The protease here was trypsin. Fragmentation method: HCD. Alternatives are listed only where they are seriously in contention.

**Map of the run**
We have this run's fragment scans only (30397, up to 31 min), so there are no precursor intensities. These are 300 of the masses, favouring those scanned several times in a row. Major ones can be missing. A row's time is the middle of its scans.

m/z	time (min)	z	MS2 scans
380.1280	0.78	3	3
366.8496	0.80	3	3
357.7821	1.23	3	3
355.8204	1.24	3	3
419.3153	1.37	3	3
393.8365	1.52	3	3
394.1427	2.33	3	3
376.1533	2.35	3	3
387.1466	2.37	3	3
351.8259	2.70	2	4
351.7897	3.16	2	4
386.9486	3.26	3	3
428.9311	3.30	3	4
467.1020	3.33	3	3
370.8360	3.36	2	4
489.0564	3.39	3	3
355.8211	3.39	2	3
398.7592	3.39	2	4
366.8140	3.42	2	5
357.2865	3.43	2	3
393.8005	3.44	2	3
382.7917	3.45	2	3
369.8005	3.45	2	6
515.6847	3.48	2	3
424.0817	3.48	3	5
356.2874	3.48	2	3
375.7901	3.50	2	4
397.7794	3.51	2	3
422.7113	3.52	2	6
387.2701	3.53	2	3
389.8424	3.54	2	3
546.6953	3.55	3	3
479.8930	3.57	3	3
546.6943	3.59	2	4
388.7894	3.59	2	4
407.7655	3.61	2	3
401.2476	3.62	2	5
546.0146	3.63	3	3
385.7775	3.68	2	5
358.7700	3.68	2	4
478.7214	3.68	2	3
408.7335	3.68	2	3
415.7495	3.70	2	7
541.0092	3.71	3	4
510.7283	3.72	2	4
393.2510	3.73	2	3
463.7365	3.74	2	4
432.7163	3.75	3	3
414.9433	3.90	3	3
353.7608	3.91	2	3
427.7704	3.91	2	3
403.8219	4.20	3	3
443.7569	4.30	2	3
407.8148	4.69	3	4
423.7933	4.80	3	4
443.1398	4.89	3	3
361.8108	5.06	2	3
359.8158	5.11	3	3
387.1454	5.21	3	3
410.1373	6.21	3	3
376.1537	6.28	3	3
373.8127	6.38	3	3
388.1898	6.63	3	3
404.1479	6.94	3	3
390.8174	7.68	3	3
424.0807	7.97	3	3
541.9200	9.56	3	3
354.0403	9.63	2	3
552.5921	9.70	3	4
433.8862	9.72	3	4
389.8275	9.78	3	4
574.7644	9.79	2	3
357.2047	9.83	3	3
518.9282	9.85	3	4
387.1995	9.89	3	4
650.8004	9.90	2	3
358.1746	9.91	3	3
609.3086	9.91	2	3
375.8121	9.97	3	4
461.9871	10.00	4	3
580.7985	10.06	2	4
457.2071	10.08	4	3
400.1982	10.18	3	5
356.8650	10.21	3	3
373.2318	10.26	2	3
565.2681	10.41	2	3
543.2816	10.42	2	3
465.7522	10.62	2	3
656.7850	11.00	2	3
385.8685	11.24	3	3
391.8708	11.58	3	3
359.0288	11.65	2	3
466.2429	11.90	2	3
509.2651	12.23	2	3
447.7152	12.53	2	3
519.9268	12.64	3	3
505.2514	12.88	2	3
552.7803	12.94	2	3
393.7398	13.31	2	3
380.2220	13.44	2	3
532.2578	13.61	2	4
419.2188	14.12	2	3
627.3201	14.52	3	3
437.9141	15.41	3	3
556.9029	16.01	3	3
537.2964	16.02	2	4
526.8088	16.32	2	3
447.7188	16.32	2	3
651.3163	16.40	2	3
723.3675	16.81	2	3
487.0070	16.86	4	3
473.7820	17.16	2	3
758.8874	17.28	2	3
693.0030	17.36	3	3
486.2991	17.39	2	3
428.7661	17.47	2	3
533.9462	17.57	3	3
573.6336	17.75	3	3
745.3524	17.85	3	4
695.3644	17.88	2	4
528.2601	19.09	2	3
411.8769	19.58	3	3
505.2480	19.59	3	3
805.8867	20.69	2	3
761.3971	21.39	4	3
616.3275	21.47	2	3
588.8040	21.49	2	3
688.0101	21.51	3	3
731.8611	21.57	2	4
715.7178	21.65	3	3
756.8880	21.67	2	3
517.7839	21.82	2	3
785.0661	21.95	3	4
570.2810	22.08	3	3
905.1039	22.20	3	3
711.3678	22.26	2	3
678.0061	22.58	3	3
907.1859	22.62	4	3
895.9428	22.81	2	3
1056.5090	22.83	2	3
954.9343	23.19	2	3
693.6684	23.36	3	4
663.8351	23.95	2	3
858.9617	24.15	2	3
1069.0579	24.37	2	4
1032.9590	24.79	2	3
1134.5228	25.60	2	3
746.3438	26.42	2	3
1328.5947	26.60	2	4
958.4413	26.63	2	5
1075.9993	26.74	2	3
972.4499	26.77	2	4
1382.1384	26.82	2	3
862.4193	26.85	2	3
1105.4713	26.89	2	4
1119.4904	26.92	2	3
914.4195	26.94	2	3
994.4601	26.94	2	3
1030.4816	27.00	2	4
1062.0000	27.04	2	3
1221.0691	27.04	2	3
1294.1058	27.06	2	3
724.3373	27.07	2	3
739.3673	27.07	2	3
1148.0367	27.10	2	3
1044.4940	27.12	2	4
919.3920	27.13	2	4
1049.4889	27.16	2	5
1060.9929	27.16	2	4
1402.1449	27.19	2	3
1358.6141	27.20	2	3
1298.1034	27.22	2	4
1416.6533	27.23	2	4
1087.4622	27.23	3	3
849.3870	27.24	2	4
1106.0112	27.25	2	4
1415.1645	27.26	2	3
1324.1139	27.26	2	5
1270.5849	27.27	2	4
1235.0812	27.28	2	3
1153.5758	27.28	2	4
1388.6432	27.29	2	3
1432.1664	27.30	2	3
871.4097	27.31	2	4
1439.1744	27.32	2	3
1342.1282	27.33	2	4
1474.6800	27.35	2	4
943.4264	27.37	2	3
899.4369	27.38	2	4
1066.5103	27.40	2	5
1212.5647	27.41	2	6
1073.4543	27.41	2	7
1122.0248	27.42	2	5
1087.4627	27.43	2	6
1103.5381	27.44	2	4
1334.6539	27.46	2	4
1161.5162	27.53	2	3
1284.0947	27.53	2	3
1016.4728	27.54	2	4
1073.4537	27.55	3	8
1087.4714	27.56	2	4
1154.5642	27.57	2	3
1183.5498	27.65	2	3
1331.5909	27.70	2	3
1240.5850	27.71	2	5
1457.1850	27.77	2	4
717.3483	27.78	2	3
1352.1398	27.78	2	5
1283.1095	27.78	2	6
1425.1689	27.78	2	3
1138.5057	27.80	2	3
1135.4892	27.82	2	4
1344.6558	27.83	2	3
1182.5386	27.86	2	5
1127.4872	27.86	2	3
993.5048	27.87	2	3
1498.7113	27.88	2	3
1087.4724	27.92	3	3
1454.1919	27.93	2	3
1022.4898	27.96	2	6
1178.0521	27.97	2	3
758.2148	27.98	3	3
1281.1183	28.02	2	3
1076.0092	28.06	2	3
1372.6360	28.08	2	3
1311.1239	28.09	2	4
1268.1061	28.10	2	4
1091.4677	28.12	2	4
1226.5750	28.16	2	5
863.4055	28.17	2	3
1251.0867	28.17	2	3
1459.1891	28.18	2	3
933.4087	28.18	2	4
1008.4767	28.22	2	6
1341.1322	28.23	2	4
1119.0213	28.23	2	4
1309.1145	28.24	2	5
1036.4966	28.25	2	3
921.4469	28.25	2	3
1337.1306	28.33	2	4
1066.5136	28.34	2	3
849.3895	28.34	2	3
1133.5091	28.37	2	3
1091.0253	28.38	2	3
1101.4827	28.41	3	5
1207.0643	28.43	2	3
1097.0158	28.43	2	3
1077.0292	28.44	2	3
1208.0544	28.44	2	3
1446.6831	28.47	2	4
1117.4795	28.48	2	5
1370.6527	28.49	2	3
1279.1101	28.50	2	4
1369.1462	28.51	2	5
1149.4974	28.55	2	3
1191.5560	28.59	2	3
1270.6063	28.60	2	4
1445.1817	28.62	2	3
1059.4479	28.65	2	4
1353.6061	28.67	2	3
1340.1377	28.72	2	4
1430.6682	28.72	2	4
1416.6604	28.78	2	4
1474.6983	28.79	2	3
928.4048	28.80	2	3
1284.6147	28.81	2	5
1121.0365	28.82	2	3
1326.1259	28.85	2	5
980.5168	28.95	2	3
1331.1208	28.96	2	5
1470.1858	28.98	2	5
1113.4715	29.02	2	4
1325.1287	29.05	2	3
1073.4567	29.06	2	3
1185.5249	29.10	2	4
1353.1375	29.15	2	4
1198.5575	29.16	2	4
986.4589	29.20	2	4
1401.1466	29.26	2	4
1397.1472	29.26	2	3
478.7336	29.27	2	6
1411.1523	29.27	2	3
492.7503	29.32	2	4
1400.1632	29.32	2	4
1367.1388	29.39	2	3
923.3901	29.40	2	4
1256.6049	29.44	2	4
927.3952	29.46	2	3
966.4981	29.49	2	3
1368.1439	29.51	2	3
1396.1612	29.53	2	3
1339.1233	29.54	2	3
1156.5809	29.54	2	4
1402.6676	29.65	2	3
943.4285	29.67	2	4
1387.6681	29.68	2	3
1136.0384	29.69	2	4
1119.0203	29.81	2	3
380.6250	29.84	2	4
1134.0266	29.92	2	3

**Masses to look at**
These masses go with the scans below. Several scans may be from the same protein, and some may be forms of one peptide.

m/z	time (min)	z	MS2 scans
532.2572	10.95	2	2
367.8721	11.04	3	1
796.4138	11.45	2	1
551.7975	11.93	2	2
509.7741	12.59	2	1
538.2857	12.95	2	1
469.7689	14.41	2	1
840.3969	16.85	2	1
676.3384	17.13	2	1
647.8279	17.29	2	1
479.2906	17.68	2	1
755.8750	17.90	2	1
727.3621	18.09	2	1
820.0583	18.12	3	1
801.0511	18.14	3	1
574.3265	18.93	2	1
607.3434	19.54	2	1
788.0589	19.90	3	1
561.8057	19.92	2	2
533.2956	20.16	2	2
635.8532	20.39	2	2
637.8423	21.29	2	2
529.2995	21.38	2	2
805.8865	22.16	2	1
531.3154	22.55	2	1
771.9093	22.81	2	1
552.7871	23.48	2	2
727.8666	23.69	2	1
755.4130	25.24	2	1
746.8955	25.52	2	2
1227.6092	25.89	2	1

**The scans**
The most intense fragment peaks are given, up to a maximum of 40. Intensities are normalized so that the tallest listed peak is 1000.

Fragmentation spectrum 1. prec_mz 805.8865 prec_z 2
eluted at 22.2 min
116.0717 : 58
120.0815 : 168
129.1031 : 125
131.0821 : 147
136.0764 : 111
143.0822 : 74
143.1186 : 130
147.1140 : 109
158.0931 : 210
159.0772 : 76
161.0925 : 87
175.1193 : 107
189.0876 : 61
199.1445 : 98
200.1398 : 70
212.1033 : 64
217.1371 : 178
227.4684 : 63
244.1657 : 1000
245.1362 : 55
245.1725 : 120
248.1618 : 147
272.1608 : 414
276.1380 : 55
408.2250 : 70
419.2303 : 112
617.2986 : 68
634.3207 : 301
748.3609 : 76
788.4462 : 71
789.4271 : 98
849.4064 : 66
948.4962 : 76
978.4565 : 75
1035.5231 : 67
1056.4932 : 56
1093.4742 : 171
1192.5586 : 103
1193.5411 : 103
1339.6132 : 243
Candidate: [+57.0215]-TIFVDETNPENFK (confidence 0.80)
Ions assigned: imm F = 120.0815; y1-H2O = 129.1031; a1 = 131.0821; y1 = 147.1140; b1 = 159.0772; int. NP = 212.1033; a2 = 244.1657; b2 = 272.1608; y3 = 408.2250; b3 = 419.2303; y5-NH3 = 617.2986; y5 = 634.3207; y6 = 748.3609; y7 = 849.4064; y8 = 978.4565; b9-H2O = 1056.4932; y9 = 1093.4742; y10 = 1192.5586; y11 = 1339.6132

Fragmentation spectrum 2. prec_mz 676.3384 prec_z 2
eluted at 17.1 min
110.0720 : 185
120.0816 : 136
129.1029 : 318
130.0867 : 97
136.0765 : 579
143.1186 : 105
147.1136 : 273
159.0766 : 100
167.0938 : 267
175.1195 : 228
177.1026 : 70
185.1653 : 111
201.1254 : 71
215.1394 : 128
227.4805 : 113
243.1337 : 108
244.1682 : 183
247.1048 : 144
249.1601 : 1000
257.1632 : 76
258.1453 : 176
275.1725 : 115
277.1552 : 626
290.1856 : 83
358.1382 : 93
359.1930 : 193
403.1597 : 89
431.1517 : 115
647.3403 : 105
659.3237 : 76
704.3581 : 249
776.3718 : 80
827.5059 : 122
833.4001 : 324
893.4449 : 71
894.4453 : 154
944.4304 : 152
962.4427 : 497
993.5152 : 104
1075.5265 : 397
Candidate: LYIEEGSD[+57.0215]IQK (confidence 0.70)
Ions assigned: y1-H2O = 129.1029; y1-NH3 = 130.0867; imm Y = 136.0765; y1 = 147.1136; int. IE-CO = 215.1394; int. IE = 243.1337; a2 = 249.1601; y2-H2O = 257.1632; y2-NH3 = 258.1453; y2 = 275.1725; b2 = 277.1552; y5 = 647.3403; y6 = 704.3581; y7 = 833.4001; y8-H2O = 944.4304; y8 = 962.4427; y9 = 1075.5265

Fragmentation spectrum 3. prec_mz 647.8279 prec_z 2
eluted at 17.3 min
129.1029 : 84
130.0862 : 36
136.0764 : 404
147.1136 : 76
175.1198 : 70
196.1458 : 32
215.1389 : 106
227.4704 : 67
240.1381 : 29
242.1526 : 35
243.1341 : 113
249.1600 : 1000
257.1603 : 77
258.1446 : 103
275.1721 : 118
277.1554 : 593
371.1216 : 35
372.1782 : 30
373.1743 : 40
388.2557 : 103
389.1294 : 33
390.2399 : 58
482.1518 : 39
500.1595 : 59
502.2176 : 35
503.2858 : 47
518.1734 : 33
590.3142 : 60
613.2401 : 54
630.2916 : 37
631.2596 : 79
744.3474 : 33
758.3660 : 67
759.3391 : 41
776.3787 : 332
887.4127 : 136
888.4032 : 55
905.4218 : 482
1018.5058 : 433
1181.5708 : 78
Candidate: LYIEEGSDIQK (confidence 0.99)
Ions assigned: y1-H2O = 129.1029; y1-NH3 = 130.0862; imm Y = 136.0764; y1 = 147.1136; int. IE-CO = 215.1389; int. IQ = 242.1526; int. IE = 243.1341; a2 = 249.1600; y2-H2O = 257.1603; y2-NH3 = 258.1446; y2 = 275.1721; b2 = 277.1554; int. IEE = 372.1782; int. GSDI = 373.1743; y3 = 388.2557; int. EGSD = 389.1294; b3 = 390.2399; y4 = 503.2858; y5 = 590.3142; y7-H2O = 758.3660; y7 = 776.3787; y8-H2O = 887.4127; y8-NH3 = 888.4032; y8 = 905.4218; y9 = 1018.5058; y10 = 1181.5708

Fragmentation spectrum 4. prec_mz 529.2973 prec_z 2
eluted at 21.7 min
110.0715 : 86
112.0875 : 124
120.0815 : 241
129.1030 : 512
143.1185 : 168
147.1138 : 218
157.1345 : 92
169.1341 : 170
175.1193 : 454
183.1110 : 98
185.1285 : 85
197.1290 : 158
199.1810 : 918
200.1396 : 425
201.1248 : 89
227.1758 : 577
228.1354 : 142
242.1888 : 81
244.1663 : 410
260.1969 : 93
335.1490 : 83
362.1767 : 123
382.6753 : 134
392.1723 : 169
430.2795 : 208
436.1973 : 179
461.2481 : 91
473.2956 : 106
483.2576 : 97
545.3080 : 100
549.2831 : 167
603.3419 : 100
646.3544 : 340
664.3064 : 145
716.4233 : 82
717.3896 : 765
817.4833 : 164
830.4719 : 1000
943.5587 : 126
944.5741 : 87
Candidate: NLNIDVEIK (confidence 0.99)
Ions assigned: y1-H2O = 129.1030; y1 = 147.1138; a2 = 200.1396; b2 = 228.1354; y2-H2O = 242.1888; y2 = 260.1969; y5 = 603.3419; y6 = 716.4233; y7 = 830.4719; y8 = 943.5587

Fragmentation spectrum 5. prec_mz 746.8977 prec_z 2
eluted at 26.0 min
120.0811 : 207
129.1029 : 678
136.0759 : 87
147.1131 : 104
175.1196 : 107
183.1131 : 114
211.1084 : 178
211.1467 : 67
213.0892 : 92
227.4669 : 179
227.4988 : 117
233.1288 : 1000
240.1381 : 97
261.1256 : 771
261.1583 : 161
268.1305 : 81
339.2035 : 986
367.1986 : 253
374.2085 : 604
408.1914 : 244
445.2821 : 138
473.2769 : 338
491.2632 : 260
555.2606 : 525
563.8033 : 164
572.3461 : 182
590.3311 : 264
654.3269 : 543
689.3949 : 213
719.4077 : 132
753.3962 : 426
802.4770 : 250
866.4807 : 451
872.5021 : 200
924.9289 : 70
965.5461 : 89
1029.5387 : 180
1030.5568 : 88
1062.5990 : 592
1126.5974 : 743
Candidate: [-17.0265]-QVGVPYLVVFM[+15.9949]NK (confidence 0.99)
Ions assigned: imm F = 120.0811; y1-H2O = 129.1029; imm Y = 136.0759; y1 = 147.1131; a2 = 183.1131; b2 = 211.1084; a3 = 240.1381; y2 = 261.1583; b3 = 268.1305; a4 = 339.2035; b4 = 367.1986; int. PYL = 374.2085; y3 = 408.1914; int. VPYL = 473.2769; y4-CH4SO = 491.2632; y4 = 555.2606; y9 2+ = 563.8033; int. PYLVV = 572.3461; y5-CH4SO = 590.3311; y5 = 654.3269; y6-CH4SO = 689.3949; y6 = 753.3962; y7 = 866.4807; y8-CH4SO = 965.5461; y8 = 1029.5387; y9-CH4SO = 1062.5990; y9 = 1126.5974

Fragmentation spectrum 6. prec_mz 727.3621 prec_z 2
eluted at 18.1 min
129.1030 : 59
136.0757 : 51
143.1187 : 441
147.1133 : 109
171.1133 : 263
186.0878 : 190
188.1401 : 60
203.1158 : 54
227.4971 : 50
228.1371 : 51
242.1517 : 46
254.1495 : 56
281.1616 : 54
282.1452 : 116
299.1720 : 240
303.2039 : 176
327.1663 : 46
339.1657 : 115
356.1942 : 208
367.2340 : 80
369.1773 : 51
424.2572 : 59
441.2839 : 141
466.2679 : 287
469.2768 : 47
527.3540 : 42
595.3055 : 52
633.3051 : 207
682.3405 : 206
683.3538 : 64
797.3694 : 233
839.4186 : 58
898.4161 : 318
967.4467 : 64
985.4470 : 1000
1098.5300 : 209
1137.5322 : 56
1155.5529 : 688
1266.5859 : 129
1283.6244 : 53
Candidate: GLQGLSTDSEYGVK (confidence 0.99)
Ions assigned: y1-H2O = 129.1030; imm Y = 136.0757; a2 = 143.1187; y1 = 147.1133; b2 = 171.1133; int. QG = 186.0878; int. LQ = 242.1517; b3-H2O = 281.1616; b3-NH3 = 282.1452; b3 = 299.1720; y3 = 303.2039; b4-NH3 = 339.1657; b4 = 356.1942; a5 = 441.2839; y4 = 466.2679; b5 = 469.2768; y5 = 595.3055; y12-H2O 2+ = 633.3051; y6 = 682.3405; y7 = 797.3694; y8 = 898.4161; y9-H2O = 967.4467; y9 = 985.4470; y10 = 1098.5300; y11-H2O = 1137.5322; y11 = 1155.5529; y12-NH3 = 1266.5859; y12 = 1283.6244

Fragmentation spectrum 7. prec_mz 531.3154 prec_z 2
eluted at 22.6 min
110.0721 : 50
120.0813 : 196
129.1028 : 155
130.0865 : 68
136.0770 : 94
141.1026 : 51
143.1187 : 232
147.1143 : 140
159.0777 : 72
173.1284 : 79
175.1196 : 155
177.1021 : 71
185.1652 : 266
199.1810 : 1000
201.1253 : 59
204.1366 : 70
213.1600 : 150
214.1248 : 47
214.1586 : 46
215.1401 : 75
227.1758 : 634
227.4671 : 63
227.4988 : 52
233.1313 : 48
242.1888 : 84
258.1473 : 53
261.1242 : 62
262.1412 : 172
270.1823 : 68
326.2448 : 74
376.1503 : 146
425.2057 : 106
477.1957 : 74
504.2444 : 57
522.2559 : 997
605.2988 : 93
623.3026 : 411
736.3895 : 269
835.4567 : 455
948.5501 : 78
Candidate: LLVITPYDK (confidence 0.99)
Ions assigned: y1-H2O = 129.1028; y1-NH3 = 130.0865; imm Y = 136.0770; y1 = 147.1143; int. LV-CO = 185.1652; a2 = 199.1810; int. LV = 213.1600; int. IT = 215.1401; b2 = 227.1758; int. PY-CO = 233.1313; int. PY = 261.1242; y2 = 262.1412; b3 = 326.2448; int. PYD = 376.1503; y3 = 425.2057; int. TPYD = 477.1957; y4-H2O = 504.2444; y4 = 522.2559; y5-H2O = 605.2988; y5 = 623.3026; y6 = 736.3895; y7 = 835.4567; y8 = 948.5501

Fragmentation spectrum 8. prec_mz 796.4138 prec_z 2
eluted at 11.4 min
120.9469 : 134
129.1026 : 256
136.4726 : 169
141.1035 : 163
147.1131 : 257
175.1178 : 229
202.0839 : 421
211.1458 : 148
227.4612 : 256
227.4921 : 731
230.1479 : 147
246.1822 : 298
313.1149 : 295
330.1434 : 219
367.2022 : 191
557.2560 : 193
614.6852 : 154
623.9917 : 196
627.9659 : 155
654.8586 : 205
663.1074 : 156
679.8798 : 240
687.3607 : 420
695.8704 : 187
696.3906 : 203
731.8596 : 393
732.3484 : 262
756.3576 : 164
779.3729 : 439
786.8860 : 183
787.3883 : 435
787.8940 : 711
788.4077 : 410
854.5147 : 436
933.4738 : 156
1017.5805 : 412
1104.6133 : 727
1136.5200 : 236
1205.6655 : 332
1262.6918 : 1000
Candidate: SNQGTSYNQRPLVK (confidence 0.99)
Ions assigned: y1-H2O = 129.1026; y1 = 147.1131; b2 = 202.0839; int. PL = 211.1458; y2 = 246.1822; b3-NH3 = 313.1149; b3 = 330.1434; y12-NH3 2+ = 687.3607; y12 2+ = 695.8704; precursor-NH3 2+ = 787.8940; y7 = 854.5147; y8 = 1017.5805; y9 = 1104.6133; b10 = 1136.5200; y10 = 1205.6655; y11 = 1262.6918

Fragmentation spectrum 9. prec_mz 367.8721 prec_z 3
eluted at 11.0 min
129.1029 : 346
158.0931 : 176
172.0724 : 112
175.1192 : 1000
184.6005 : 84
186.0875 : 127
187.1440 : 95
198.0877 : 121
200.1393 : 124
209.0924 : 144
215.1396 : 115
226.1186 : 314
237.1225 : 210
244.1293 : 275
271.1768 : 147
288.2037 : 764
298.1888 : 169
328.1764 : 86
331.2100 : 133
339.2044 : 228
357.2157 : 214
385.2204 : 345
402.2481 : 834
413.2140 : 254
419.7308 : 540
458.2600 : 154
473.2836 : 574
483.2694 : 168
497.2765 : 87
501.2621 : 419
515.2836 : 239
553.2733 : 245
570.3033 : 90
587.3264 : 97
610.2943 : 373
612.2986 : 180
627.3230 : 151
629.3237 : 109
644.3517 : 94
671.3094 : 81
Candidate: DKITGNANIR (confidence 0.99)
Ions assigned: y1-NH3 = 158.0931; int. GN = 172.0724; y1 = 175.1192; int. NA = 186.0875; int. IT-CO = 187.1440; int. IT = 215.1396; b2-H2O = 226.1186; b2 = 244.1293; y2-NH3 = 271.1768; y2 = 288.2037; b3-H2O = 339.2044; b3 = 357.2157; y3-NH3 = 385.2204; y3 = 402.2481; int. NANI = 413.2140; b4 = 458.2600; y4 = 473.2836; b5-H2O = 497.2765; b5 = 515.2836; y5-NH3 = 570.3033; y5 = 587.3264; b6-NH3 = 612.2986; y6-NH3 = 627.3230; b6 = 629.3237; y6 = 644.3517

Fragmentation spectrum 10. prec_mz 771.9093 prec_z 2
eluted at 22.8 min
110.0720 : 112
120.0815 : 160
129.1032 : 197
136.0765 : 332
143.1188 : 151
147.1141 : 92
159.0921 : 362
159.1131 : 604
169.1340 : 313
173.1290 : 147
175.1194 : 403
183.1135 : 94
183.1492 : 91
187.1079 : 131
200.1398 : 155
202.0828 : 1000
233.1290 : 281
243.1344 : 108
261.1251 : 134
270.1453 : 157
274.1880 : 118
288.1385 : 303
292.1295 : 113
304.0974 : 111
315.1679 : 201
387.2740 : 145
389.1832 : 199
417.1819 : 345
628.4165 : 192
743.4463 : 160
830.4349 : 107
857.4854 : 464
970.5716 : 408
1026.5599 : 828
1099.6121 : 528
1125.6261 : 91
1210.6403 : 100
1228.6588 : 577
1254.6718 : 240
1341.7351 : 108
Candidate: SNIEELNDQLLVR (confidence 0.99)
Ions assigned: y1 = 175.1194; b2 = 202.0828; int. IE = 243.1344; y2 = 274.1880; b3 = 315.1679; y3 = 387.2740; y5 = 628.4165; y6 = 743.4463; y7 = 857.4854; y8 = 970.5716; y9 = 1099.6121; y10-H2O = 1210.6403; y10 = 1228.6588; y11 = 1341.7351

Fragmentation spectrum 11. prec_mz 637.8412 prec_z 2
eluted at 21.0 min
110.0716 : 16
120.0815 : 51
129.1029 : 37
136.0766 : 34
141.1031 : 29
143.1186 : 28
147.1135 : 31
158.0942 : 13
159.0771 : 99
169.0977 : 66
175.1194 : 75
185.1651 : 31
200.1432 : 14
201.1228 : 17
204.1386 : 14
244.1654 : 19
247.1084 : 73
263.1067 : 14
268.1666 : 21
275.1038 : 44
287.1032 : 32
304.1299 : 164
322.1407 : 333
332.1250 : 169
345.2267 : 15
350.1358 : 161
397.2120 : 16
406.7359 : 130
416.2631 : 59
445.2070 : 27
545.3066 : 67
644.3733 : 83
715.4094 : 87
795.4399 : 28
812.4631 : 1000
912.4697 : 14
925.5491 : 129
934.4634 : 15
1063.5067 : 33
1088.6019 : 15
Candidate: E[+57.0215]YIPAVEAGLR (confidence 0.55); alternatively [+57.0215]-EYIPAVEAGLR (confidence 0.30)
The doubt is over which residue is modified.
Ions assigned, taking the likeliest candidate: imm Y = 136.0766; int. PA-CO = 141.1031; y1-NH3 = 158.0942; a1 = 159.0771; int. PA = 169.0977; y1 = 175.1194; int. PAV = 268.1666; a2 = 322.1407; b2-H2O = 332.1250; y3 = 345.2267; b2 = 350.1358; int. PAVE = 397.2120; y8 2+ = 406.7359; y4 = 416.2631; b3-H2O = 445.2070; y5 = 545.3066; y6 = 644.3733; y7 = 715.4094; y8-NH3 = 795.4399; y8 = 812.4631; y9 = 925.5491; y10 = 1088.6019

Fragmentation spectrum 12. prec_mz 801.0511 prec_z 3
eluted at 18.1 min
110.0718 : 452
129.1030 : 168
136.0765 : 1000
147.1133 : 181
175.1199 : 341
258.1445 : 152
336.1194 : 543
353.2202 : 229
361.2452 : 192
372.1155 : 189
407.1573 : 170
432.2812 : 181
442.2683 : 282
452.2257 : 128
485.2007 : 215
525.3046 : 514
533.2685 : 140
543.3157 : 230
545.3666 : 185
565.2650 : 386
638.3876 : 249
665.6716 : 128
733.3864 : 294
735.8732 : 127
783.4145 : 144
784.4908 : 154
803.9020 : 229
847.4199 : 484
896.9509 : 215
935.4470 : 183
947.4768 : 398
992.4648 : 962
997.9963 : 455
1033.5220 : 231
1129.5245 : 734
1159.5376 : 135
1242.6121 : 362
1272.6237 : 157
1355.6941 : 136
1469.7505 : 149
Candidate: GDYATTVSHNIIHGSDSLASAER (confidence 0.99)
Ions assigned: imm H = 110.0718; imm Y = 136.0765; y1 = 175.1199; b3 = 336.1194; b4 = 407.1573; int. SHNI = 452.2257; y5 = 533.2685; y11 2+ = 565.2650; y7 = 733.3864; y15 2+ = 803.9020; y16 2+ = 847.4199; y17 2+ = 896.9509; y9 = 935.4470; y18 2+ = 947.4768; y10 = 992.4648; y19 2+ = 997.9963; y20 2+ = 1033.5220; y11 = 1129.5245; b11 = 1159.5376; y12 = 1242.6121; b12 = 1272.6237; y13 = 1355.6941; y14 = 1469.7505

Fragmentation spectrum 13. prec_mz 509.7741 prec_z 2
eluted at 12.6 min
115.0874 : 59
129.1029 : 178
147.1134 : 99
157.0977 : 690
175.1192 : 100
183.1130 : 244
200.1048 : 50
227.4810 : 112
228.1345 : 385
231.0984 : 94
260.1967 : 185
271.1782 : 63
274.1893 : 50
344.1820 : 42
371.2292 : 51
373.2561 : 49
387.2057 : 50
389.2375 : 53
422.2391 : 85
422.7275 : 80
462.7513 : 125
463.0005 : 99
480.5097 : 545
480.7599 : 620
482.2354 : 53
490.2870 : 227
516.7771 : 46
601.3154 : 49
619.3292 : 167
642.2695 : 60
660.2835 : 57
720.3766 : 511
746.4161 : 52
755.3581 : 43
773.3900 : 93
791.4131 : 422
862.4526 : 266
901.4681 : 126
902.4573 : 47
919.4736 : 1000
Candidate: VGAATETELK (confidence 0.99)
Ions assigned: a2 = 129.1029; y1 = 147.1134; b2 = 157.0977; int. GAA = 200.1048; b3 = 228.1345; int. TE = 231.0984; y2 = 260.1967; int. TEL = 344.1820; y3-H2O = 371.2292; y7-H2O 2+ = 387.2057; y3 = 389.2375; y8-H2O 2+ = 422.7275; y4 = 490.2870; y5-H2O = 601.3154; y5 = 619.3292; y6 = 720.3766; y7 = 791.4131; y8 = 862.4526; y9-H2O = 901.4681; y9 = 919.4736

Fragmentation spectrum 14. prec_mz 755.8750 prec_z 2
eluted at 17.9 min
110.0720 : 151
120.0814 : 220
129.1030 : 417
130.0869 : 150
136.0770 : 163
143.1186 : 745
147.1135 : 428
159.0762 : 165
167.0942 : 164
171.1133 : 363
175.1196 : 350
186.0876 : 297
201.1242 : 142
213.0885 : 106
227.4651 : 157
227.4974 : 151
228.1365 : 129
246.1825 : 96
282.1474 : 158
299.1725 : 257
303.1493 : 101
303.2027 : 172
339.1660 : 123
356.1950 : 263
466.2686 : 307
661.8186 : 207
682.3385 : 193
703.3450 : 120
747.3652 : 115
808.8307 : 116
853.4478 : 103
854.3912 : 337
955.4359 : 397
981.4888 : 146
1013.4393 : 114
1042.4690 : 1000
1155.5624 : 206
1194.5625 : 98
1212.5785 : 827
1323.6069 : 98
Against scan 6, the neutral mass is about 57.03 Da heavier. Recurring here: scan 6's b2, b3, b4, y1, y3, y4 and y6. Shifted by that mass: that scan's y7 to 854.3912, y8 to 955.4359, y9 to 1042.4690, y10 to 1155.5624, y11 to 1212.5785.
Candidate: GLQGLSTD[+57.0215]SEYGVK (confidence 0.85)
Ions assigned: y1-H2O = 129.1030; y1-NH3 = 130.0869; imm Y = 136.0770; a2 = 143.1186; y1 = 147.1135; b2 = 171.1133; int. QG = 186.0876; int. LS = 201.1242; y2 = 246.1825; b3-NH3 = 282.1474; b3 = 299.1725; y3 = 303.2027; b4-NH3 = 339.1660; b4 = 356.1950; y4 = 466.2686; y12-H2O 2+ = 661.8186; y6 = 682.3385; precursor-NH3 2+ = 747.3652; y7 = 854.3912; y8 = 955.4359; y9 = 1042.4690; y10 = 1155.5624; y11-H2O = 1194.5625; y11 = 1212.5785; y12-NH3 = 1323.6069

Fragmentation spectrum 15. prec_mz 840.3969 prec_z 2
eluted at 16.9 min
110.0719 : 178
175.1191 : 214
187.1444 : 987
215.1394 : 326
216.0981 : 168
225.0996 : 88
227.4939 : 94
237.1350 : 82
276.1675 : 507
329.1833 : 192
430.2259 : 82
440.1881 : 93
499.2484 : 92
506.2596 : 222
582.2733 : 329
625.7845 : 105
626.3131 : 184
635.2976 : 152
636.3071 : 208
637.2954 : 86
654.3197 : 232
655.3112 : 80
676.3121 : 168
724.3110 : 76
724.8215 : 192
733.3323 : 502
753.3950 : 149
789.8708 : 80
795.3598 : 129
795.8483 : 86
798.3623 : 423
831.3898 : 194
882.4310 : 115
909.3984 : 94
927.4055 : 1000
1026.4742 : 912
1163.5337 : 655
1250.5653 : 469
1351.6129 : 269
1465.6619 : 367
Candidate: TINTSHVEYETETR (confidence 0.99)
Ions assigned: imm H = 110.0719; y1 = 175.1191; a2 = 187.1444; b2 = 215.1394; int. NT = 216.0981; int. SH = 225.0996; int. HV = 237.1350; y2 = 276.1675; b3 = 329.1833; b4 = 430.2259; int. NTSH = 440.1881; b5-H2O = 499.2484; y4 = 506.2596; y9 2+ = 582.2733; y10 2+ = 625.7845; y5 = 635.2976; b6-H2O = 636.3071; b6-NH3 = 637.2954; b6 = 654.3197; y11 2+ = 676.3121; y12-NH3 2+ = 724.8215; y12 2+ = 733.3323; b7 = 753.3950; y13 2+ = 789.8708; y6 = 798.3623; precursor-H2O 2+ = 831.3898; b8 = 882.4310; y7-H2O = 909.3984; y7 = 927.4055; y8 = 1026.4742; y9 = 1163.5337; y10 = 1250.5653; y11 = 1351.6129; y12 = 1465.6619

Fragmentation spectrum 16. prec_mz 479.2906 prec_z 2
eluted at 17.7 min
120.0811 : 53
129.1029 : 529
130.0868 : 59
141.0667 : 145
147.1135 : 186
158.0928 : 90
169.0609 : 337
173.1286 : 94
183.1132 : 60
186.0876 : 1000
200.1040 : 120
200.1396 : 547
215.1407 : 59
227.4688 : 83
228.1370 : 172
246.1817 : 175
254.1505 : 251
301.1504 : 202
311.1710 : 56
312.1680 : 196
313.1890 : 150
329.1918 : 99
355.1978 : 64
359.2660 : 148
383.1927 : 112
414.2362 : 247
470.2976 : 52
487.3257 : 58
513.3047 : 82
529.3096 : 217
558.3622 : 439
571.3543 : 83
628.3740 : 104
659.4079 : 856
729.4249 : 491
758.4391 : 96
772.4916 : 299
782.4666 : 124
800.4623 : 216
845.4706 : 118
Candidate: ANITAQLVK (confidence 0.99)
Ions assigned: y1-H2O = 129.1029; y1-NH3 = 130.0868; y1 = 147.1135; a2 = 158.0928; b2-NH3 = 169.0609; b2 = 186.0876; int. AQ = 200.1040; int. NI-CO = 200.1396; int. IT = 215.1407; int. NI = 228.1370; y2 = 246.1817; int. TAQ = 301.1504; int. AQL = 313.1890; y3 = 359.2660; b4-NH3 = 383.1927; int. ITAQ = 414.2362; y4-NH3 = 470.2976; y4 = 487.3257; y5 = 558.3622; y6 = 659.4079; y7 = 772.4916

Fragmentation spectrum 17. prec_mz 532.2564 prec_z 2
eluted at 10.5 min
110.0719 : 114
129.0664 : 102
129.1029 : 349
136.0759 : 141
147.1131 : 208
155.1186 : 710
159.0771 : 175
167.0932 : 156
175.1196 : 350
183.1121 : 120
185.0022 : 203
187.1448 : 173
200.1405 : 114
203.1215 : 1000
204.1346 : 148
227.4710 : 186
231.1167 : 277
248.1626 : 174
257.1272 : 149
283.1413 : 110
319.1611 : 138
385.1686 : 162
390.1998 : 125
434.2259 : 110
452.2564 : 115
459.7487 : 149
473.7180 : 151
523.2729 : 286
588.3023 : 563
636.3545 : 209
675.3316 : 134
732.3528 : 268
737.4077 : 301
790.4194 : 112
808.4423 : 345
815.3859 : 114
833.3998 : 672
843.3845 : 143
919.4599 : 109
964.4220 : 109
Candidate: VMTGSPTADGK (confidence 0.99)
Ions assigned: y1-H2O = 129.1029; y1 = 147.1131; int. TG = 159.0771; a2 = 203.1215; y2 = 204.1346; b2 = 231.1167; y3 = 319.1611; y4 = 390.1998; y10-H2O 2+ = 473.7180; y6 = 588.3023; y7 = 675.3316; y8 = 732.3528; y9-H2O = 815.3859; y9 = 833.3998
Apparently also in the isolation window: GAQATLSSTTK [z=2] - b2 = 129.0664; y2 = 248.1626; b3 = 257.1272; y5 = 523.2729; y6 = 636.3545; y7 = 737.4077; y8 = 808.4423

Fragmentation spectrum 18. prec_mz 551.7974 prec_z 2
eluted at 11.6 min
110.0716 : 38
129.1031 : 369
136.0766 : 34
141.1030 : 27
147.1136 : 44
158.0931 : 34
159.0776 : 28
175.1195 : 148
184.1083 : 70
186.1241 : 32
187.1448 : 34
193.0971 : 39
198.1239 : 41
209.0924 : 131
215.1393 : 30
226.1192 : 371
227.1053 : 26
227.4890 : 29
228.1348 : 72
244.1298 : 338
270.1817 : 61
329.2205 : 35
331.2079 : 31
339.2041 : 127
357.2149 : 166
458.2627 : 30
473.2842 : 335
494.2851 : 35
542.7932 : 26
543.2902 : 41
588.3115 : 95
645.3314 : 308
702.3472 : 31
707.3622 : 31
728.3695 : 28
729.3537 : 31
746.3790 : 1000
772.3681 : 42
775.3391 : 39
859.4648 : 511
Relative to scan 9, the neutral mass is about 0.99 Da heavier. Shared peaks include that scan's b2, b3, b4, y1 and y4. Shifted by that mass: that scan's y5 to 588.3115, y6 to 645.3314.
Candidate: DKITGN[+0.9840]ANIR (confidence 0.99)
Ions assigned: y1-NH3 = 158.0931; int. TG = 159.0776; y1 = 175.1195; int. IT-CO = 187.1448; int. IT = 215.1393; b2-H2O = 226.1192; b2-NH3 = 227.1053; int. NI = 228.1348; b2 = 244.1298; a3 = 329.2205; b3-H2O = 339.2041; b3 = 357.2149; b4 = 458.2627; y4 = 473.2842; y9 2+ = 494.2851; precursor-H2O 2+ = 542.7932; y5 = 588.3115; y6 = 645.3314; y7-H2O = 728.3695; y7-NH3 = 729.3537; y7 = 746.3790; y8 = 859.4648

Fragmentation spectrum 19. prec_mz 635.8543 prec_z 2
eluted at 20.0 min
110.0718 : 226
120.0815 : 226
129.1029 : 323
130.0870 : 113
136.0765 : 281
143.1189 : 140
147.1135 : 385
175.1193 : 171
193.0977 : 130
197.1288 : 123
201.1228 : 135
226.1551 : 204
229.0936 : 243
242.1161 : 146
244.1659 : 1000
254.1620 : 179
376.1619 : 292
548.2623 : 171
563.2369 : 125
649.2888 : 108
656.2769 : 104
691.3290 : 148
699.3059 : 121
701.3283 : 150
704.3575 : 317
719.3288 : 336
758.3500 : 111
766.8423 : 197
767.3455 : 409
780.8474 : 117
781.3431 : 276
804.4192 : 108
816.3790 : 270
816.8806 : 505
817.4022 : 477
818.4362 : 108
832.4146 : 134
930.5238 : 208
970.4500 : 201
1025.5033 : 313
Candidate: [+57.0215]-SPVILGVSEGAGK (confidence 0.35)
Ions assigned: y1-H2O = 129.1029; y1-NH3 = 130.0870; y1 = 147.1135; b2 = 242.1161; y6 = 548.2623; y8 = 704.3575; y10 = 930.5238

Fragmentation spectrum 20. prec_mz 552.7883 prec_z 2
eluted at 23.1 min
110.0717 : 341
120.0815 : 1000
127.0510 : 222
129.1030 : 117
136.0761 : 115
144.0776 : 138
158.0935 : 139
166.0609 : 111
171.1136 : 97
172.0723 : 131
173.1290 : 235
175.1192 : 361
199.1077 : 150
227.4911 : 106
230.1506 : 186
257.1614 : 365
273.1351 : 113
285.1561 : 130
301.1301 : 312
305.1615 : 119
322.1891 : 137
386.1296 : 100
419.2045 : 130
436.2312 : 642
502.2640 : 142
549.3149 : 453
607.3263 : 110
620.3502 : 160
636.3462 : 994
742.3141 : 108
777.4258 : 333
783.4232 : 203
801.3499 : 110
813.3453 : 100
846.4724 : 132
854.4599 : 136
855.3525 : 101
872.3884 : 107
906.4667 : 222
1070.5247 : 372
Candidate: TPEGLLD[+57.0215]FR (confidence 0.70)
Ions assigned: imm F = 120.0815; y1-NH3 = 158.0935; a2 = 171.1136; y1 = 175.1192; b2 = 199.1077; y2-NH3 = 305.1615; y2 = 322.1891; y8 2+ = 502.2640; y4 = 607.3263; y6 = 777.4258; y7 = 906.4667

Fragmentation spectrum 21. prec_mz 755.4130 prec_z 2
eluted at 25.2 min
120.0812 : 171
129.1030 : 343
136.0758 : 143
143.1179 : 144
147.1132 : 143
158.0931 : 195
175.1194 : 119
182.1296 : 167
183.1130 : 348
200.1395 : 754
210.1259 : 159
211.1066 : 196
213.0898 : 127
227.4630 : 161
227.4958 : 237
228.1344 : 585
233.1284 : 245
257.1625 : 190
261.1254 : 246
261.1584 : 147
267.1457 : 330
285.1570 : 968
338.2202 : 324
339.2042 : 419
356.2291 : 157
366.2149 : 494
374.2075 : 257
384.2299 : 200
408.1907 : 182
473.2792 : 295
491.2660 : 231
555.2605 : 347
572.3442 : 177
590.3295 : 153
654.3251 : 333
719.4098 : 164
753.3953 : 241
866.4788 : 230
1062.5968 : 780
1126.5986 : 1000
Compared with scan 5, the neutral mass is about 17.03 Da heavier. The peaks in common include that scan's y1, y2, y3, y4, y5, y6, y7 and y9. Moved by the same mass: that scan's b2 to 228.1344, b3 to 285.1570, b4 to 384.2299.
Candidate: QVGVPYLVVFM[+15.9949]NK (confidence 0.99)
Ions assigned: imm F = 120.0812; y1-H2O = 129.1030; imm Y = 136.0758; y1 = 147.1132; a2 = 200.1395; b2-H2O = 210.1259; b2-NH3 = 211.1066; b2 = 228.1344; int. PY-CO = 233.1284; a3 = 257.1625; int. PY = 261.1254; y2 = 261.1584; b3-H2O = 267.1457; b3 = 285.1570; a4 = 356.2291; b4-H2O = 366.2149; int. PYL = 374.2075; b4 = 384.2299; y3 = 408.1907; int. VPYL = 473.2792; y4-CH4SO = 491.2660; y4 = 555.2605; int. PYLVV = 572.3442; y5-CH4SO = 590.3295; y5 = 654.3251; int. PYLVVF = 719.4098; y6 = 753.3953; y7 = 866.4788; y9-CH4SO = 1062.5968; y9 = 1126.5986

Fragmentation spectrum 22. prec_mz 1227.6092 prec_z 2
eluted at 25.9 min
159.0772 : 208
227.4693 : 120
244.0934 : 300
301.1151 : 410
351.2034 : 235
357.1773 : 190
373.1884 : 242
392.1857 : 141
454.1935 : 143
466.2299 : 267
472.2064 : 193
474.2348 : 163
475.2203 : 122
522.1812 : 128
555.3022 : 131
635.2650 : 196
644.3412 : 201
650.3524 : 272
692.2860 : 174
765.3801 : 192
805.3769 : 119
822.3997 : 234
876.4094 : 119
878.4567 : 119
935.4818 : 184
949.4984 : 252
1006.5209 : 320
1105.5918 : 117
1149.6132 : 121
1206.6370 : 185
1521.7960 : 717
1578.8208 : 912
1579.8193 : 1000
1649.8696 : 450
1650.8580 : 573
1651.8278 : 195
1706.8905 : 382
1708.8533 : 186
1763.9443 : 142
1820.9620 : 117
Candidate: GGEIDYLGAPFQSVALDAIDGFKA (confidence 0.90)
Ions assigned: b3 = 244.0934; b4 = 357.1773; int. PFQ = 373.1884; int. IDY = 392.1857; b5-H2O = 454.1935; b5 = 472.2064; b6 = 635.2650; y6 = 650.3524; b8 = 805.3769; b9 = 876.4094; y9 = 949.4984; y12 = 1206.6370; y15 = 1578.8208; y15 13C = 1579.8193; y16 = 1649.8696; y17 = 1706.8905

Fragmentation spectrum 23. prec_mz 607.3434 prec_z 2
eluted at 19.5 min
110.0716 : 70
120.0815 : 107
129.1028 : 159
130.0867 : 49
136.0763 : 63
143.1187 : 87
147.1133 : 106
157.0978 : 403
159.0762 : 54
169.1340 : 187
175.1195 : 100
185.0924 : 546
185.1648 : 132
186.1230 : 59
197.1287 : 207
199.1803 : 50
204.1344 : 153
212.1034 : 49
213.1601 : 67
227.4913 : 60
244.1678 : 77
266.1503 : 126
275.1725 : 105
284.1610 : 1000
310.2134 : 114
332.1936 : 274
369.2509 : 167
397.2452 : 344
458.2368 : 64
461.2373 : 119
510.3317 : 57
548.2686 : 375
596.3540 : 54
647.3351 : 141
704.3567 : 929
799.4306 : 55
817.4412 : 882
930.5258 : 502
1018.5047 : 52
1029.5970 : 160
Candidate: SPVILGVSEGAGK (confidence 0.99)
Ions assigned: y1-H2O = 129.1028; y1-NH3 = 130.0867; y1 = 147.1133; a2 = 157.0978; int. PV-CO = 169.1340; b2 = 185.0924; int. VI-CO = 185.1648; y2-H2O = 186.1230; int. PV = 197.1287; y2 = 204.1344; int. VI = 213.1601; b3-H2O = 266.1503; y3 = 275.1725; b3 = 284.1610; int. PVI = 310.2134; y4 = 332.1936; a4 = 369.2509; b4 = 397.2452; y5 = 461.2373; b5 = 510.3317; y6 = 548.2686; y7 = 647.3351; y8 = 704.3567; y9-H2O = 799.4306; y9 = 817.4412; y10 = 930.5258; y11 = 1029.5970

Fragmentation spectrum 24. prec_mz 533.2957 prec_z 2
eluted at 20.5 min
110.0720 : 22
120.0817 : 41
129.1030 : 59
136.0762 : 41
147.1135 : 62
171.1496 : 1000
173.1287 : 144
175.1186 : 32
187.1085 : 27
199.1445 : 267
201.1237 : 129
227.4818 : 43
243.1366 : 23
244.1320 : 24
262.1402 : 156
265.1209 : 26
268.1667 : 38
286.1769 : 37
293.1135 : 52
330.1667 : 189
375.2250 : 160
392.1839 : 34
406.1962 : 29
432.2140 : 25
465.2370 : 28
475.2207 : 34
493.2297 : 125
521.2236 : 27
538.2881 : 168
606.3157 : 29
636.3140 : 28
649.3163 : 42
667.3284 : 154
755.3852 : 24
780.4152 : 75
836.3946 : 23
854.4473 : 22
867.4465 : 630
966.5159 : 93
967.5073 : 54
Candidate: VVSIEYLDK (confidence 0.99)
Ions assigned: y1-H2O = 129.1030; imm Y = 136.0762; y1 = 147.1135; a2 = 171.1496; int. SI-CO = 173.1287; int. VS = 187.1085; b2 = 199.1445; int. SI = 201.1237; int. IE = 243.1366; y2-H2O = 244.1320; y2 = 262.1402; int. EY-CO = 265.1209; b3-H2O = 268.1667; b3 = 286.1769; int. EY = 293.1135; int. SIE = 330.1667; y3 = 375.2250; int. YLD = 392.1839; int. IEY = 406.1962; int. SIEY = 493.2297; int. EYLD = 521.2236; y4 = 538.2881; y5-H2O = 649.3163; y5 = 667.3284; y6 = 780.4152; y7 = 867.4465; y8 = 966.5159

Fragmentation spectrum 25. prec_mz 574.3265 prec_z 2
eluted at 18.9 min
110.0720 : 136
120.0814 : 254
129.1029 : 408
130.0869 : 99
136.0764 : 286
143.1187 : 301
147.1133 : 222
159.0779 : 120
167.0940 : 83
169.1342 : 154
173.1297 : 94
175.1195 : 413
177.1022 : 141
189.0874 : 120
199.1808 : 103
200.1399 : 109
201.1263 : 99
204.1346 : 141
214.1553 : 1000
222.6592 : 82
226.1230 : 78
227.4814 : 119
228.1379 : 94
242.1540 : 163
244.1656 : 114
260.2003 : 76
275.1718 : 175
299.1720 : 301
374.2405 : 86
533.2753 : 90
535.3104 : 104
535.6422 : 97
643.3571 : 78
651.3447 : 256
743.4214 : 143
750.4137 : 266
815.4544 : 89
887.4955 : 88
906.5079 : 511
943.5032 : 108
Candidate: [+57.0215]-AIGVVGGYVAGK (confidence 0.65)
Ions assigned: y1-H2O = 129.1029; y1-NH3 = 130.0869; imm Y = 136.0764; y1 = 147.1133; y2 = 204.1346; a2 = 214.1553; y3 = 275.1718; b3 = 299.1720; y4 = 374.2405; y7 = 651.3447; y8 = 750.4137; y10 = 906.5079

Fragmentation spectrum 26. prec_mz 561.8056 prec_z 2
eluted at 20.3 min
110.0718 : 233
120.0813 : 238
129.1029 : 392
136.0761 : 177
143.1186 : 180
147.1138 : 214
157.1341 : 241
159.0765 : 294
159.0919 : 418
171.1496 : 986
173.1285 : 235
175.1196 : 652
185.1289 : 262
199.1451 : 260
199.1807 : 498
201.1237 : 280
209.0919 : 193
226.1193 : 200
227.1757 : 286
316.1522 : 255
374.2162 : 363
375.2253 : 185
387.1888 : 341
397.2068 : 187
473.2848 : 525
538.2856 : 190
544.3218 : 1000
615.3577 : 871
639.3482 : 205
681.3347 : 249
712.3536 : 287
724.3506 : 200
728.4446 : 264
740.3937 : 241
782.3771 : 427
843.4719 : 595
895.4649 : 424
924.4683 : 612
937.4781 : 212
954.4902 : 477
Against scan 24, this peptide measures about 57.02 Da heavier. Shared peaks include that scan's b2, y1, y3 and y4. Shifted by that mass: that scan's y5 to 724.3506, y7 to 924.4683.
Candidate: VVSIE[+57.0215]YLDK (confidence 0.90)
Ions assigned: y1-H2O = 129.1029; imm Y = 136.0761; y1 = 147.1138; a2 = 171.1496; b2 = 199.1451; y3 = 375.2253; int. SIE[+57.0215] = 387.1888; y4 = 538.2856; y5 = 724.3506; b7-H2O = 843.4719; y7 = 924.4683

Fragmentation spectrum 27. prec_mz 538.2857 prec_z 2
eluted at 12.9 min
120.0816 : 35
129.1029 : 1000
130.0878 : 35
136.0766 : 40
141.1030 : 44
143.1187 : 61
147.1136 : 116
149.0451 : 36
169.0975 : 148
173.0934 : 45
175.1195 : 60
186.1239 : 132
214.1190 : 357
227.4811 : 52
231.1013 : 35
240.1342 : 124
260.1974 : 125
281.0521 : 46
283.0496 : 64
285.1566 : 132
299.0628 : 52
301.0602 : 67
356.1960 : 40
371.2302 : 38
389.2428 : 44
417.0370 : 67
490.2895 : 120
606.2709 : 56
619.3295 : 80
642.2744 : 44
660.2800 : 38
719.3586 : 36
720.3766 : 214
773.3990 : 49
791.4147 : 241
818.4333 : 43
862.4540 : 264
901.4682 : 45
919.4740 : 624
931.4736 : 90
Compared with scan 13, this peptide measures about 57.02 Da heavier. Recurring here: that scan's y2, y3, y4, y5, y6, y7, y8 and y9. Shifted by that mass: scan 13's b2 to 214.1190, b3 to 285.1566.
Candidate: [+57.0215]-VGAATETELK (confidence 0.85)
Ions assigned: a1 = 129.1029; y1-NH3 = 130.0878; y1 = 147.1136; int. AT = 173.0934; a2 = 186.1239; b2 = 214.1190; y2 = 260.1974; b3 = 285.1566; b4 = 356.1960; y3-H2O = 371.2302; y3 = 389.2428; y4 = 490.2895; y5 = 619.3295; y6 = 720.3766; y7-H2O = 773.3990; y7 = 791.4147; y8 = 862.4540; y9-H2O = 901.4682; y9 = 919.4740

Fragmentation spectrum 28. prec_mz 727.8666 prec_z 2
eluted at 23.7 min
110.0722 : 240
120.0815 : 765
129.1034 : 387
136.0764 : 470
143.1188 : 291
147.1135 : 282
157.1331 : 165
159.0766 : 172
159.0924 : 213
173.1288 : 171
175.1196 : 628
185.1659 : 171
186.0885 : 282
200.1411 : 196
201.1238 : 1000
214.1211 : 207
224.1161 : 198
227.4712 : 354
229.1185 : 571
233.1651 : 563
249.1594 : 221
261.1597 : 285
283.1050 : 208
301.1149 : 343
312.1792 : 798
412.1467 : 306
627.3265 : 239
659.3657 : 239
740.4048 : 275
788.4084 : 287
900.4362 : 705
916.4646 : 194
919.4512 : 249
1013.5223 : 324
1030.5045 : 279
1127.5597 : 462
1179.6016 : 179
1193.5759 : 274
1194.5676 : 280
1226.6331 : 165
Candidate: DIVNLC[+57.0215]LSLDHR (confidence 0.90)
Ions assigned: imm H = 110.0722; y1 = 175.1196; a2 = 201.1238; b2 = 229.1185; y2 = 312.1792; y5 = 627.3265; y6 = 740.4048; y7 = 900.4362; y8 = 1013.5223; y9 = 1127.5597; y10 = 1226.6331

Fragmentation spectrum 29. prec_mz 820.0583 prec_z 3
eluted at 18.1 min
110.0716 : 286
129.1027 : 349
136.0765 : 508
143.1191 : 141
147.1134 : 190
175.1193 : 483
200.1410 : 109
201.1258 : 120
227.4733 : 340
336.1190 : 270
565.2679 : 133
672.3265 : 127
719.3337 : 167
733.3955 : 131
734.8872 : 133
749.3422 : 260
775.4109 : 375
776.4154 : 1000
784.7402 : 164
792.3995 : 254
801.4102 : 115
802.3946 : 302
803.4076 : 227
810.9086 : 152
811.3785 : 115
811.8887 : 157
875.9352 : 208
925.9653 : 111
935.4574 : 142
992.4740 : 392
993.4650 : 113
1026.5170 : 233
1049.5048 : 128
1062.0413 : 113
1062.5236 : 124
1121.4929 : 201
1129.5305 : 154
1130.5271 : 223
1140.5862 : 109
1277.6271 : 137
Candidate: GDYATTVSH[+57.0215]NIIHGSDSLASAER (confidence 0.35)
Ions assigned: imm H = 110.0716; imm Y = 136.0765; y1 = 175.1193; b3 = 336.1190; y11 2+ = 565.2679; y7 = 733.3955; y16 2+ = 875.9352; y9 = 935.4574; y10 = 992.4740; y19 2+ = 1026.5170; y20 2+ = 1062.0413; y11 = 1129.5305

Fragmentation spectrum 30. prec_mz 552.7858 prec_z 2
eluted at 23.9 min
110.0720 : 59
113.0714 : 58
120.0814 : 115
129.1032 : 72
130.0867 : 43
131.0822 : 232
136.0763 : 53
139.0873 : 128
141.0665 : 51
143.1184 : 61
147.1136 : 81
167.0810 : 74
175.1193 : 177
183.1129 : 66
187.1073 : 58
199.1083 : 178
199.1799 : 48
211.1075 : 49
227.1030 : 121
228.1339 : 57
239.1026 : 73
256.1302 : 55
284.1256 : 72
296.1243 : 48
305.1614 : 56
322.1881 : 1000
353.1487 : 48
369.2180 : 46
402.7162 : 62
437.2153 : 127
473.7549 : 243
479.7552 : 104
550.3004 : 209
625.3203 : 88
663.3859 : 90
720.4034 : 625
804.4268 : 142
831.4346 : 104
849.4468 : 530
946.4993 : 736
Candidate: [+57.0215]-TPEGLLDFR (confidence 0.85)
Ions assigned: imm F = 120.0814; a1 = 131.0822; y1 = 175.1193; int. PE-CO = 199.1083; int. PE = 227.1030; a2 = 228.1339; b2 = 256.1302; int. PEG = 284.1256; y2-NH3 = 305.1614; y2 = 322.1881; y3 = 437.2153; y8 2+ = 473.7549; y4 = 550.3004; int. PEGLLD = 625.3203; y5 = 663.3859; y6 = 720.4034; y7-H2O = 831.4346; y7 = 849.4468; y8 = 946.4993

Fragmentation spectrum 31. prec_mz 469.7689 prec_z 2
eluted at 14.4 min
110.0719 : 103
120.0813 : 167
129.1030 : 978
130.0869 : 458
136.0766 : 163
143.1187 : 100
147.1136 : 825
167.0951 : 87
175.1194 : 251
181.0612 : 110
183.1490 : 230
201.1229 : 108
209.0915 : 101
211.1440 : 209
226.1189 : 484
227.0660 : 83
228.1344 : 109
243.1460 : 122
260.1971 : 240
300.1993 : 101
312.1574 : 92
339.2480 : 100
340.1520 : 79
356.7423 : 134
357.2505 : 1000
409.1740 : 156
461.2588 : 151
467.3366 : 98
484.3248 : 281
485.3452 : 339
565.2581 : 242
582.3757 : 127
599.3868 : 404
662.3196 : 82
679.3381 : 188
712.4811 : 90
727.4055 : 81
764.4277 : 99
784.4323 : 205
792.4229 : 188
Candidate: [-17.0265]-QDLNKPLK (confidence 0.99)
Ions assigned: y1-H2O = 129.1030; y1-NH3 = 130.0869; y1 = 147.1136; int. PL-CO = 183.1490; int. PL = 211.1440; b2 = 227.0660; int. LN = 228.1344; int. NK = 243.1460; y2 = 260.1971; y5 2+ = 300.1993; a3 = 312.1574; b3 = 340.1520; y6 2+ = 356.7423; y3 = 357.2505; precursor-NH3 2+ = 461.2588; y4-H2O = 467.3366; y4 = 485.3452; b5-NH3 = 565.2581; y5 = 599.3868; b6-NH3 = 662.3196; b6 = 679.3381; y6 = 712.4811; a7 = 764.4277; b7 = 792.4229

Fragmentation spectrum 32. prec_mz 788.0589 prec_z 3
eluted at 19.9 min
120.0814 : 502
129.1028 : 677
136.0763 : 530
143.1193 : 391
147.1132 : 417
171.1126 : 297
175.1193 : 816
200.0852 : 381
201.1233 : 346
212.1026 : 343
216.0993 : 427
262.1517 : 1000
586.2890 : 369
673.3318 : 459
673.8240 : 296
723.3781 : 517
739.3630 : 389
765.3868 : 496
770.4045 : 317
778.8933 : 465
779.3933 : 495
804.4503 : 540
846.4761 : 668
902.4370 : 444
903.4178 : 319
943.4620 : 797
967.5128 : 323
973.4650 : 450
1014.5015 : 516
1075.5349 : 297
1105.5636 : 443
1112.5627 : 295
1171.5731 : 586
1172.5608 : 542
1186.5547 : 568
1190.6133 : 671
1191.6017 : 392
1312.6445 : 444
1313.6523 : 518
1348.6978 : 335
Candidate: GATHLVDATQNTDAYTEVSGALK (confidence 0.60)
Ions assigned: y1-H2O = 129.1028; imm Y = 136.0763; y1 = 147.1132; b3-H2O = 212.1026; b8 = 765.3868; y8 = 804.4503; y9 = 967.5128

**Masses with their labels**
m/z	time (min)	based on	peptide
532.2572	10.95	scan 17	VMTGSPTADGK
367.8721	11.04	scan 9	DKITGNANIR
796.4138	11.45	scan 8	SNQGTSYNQRPLVK
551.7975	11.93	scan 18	DKITGN[+0.9840]ANIR
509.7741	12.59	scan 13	VGAATETELK
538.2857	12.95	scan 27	[+57.0215]-VGAATETELK
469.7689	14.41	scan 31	[-17.0265]-QDLNKPLK
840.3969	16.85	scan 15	TINTSHVEYETETR
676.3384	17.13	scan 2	LYIEEGSD[+57.0215]IQK (uncertain)
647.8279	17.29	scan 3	LYIEEGSDIQK
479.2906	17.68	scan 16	ANITAQLVK
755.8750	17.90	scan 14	GLQGLSTD[+57.0215]SEYGVK
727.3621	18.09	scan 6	GLQGLSTDSEYGVK
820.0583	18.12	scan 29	GDYATTVSH[+57.0215]NIIHGSDSLASAER (only a guess)
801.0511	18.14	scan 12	GDYATTVSHNIIHGSDSLASAER
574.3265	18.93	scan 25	[+57.0215]-AIGVVGGYVAGK (uncertain)
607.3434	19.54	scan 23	SPVILGVSEGAGK
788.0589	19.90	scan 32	GATHLVDATQNTDAYTEVSGALK (uncertain)
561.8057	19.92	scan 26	VVSIE[+57.0215]YLDK
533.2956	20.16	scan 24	VVSIEYLDK
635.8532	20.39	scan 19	[+57.0215]-SPVILGVSEGAGK (only a guess)
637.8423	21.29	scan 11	E[+57.0215]YIPAVEAGLR (site uncertain)
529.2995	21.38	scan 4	NLNIDVEIK
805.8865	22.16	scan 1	[+57.0215]-TIFVDETNPENFK (uncertain)
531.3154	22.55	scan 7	LLVITPYDK
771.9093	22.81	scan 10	SNIEELNDQLLVR
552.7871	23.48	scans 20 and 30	[+57.0215]-TPEGLLDFR
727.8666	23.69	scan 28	DIVNLC[+57.0215]LSLDHR
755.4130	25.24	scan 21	QVGVPYLVVFM[+15.9949]NK
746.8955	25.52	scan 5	[-17.0265]-QVGVPYLVVFM[+15.9949]NK
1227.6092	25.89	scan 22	GGEIDYLGAPFQSVALDAIDGFKA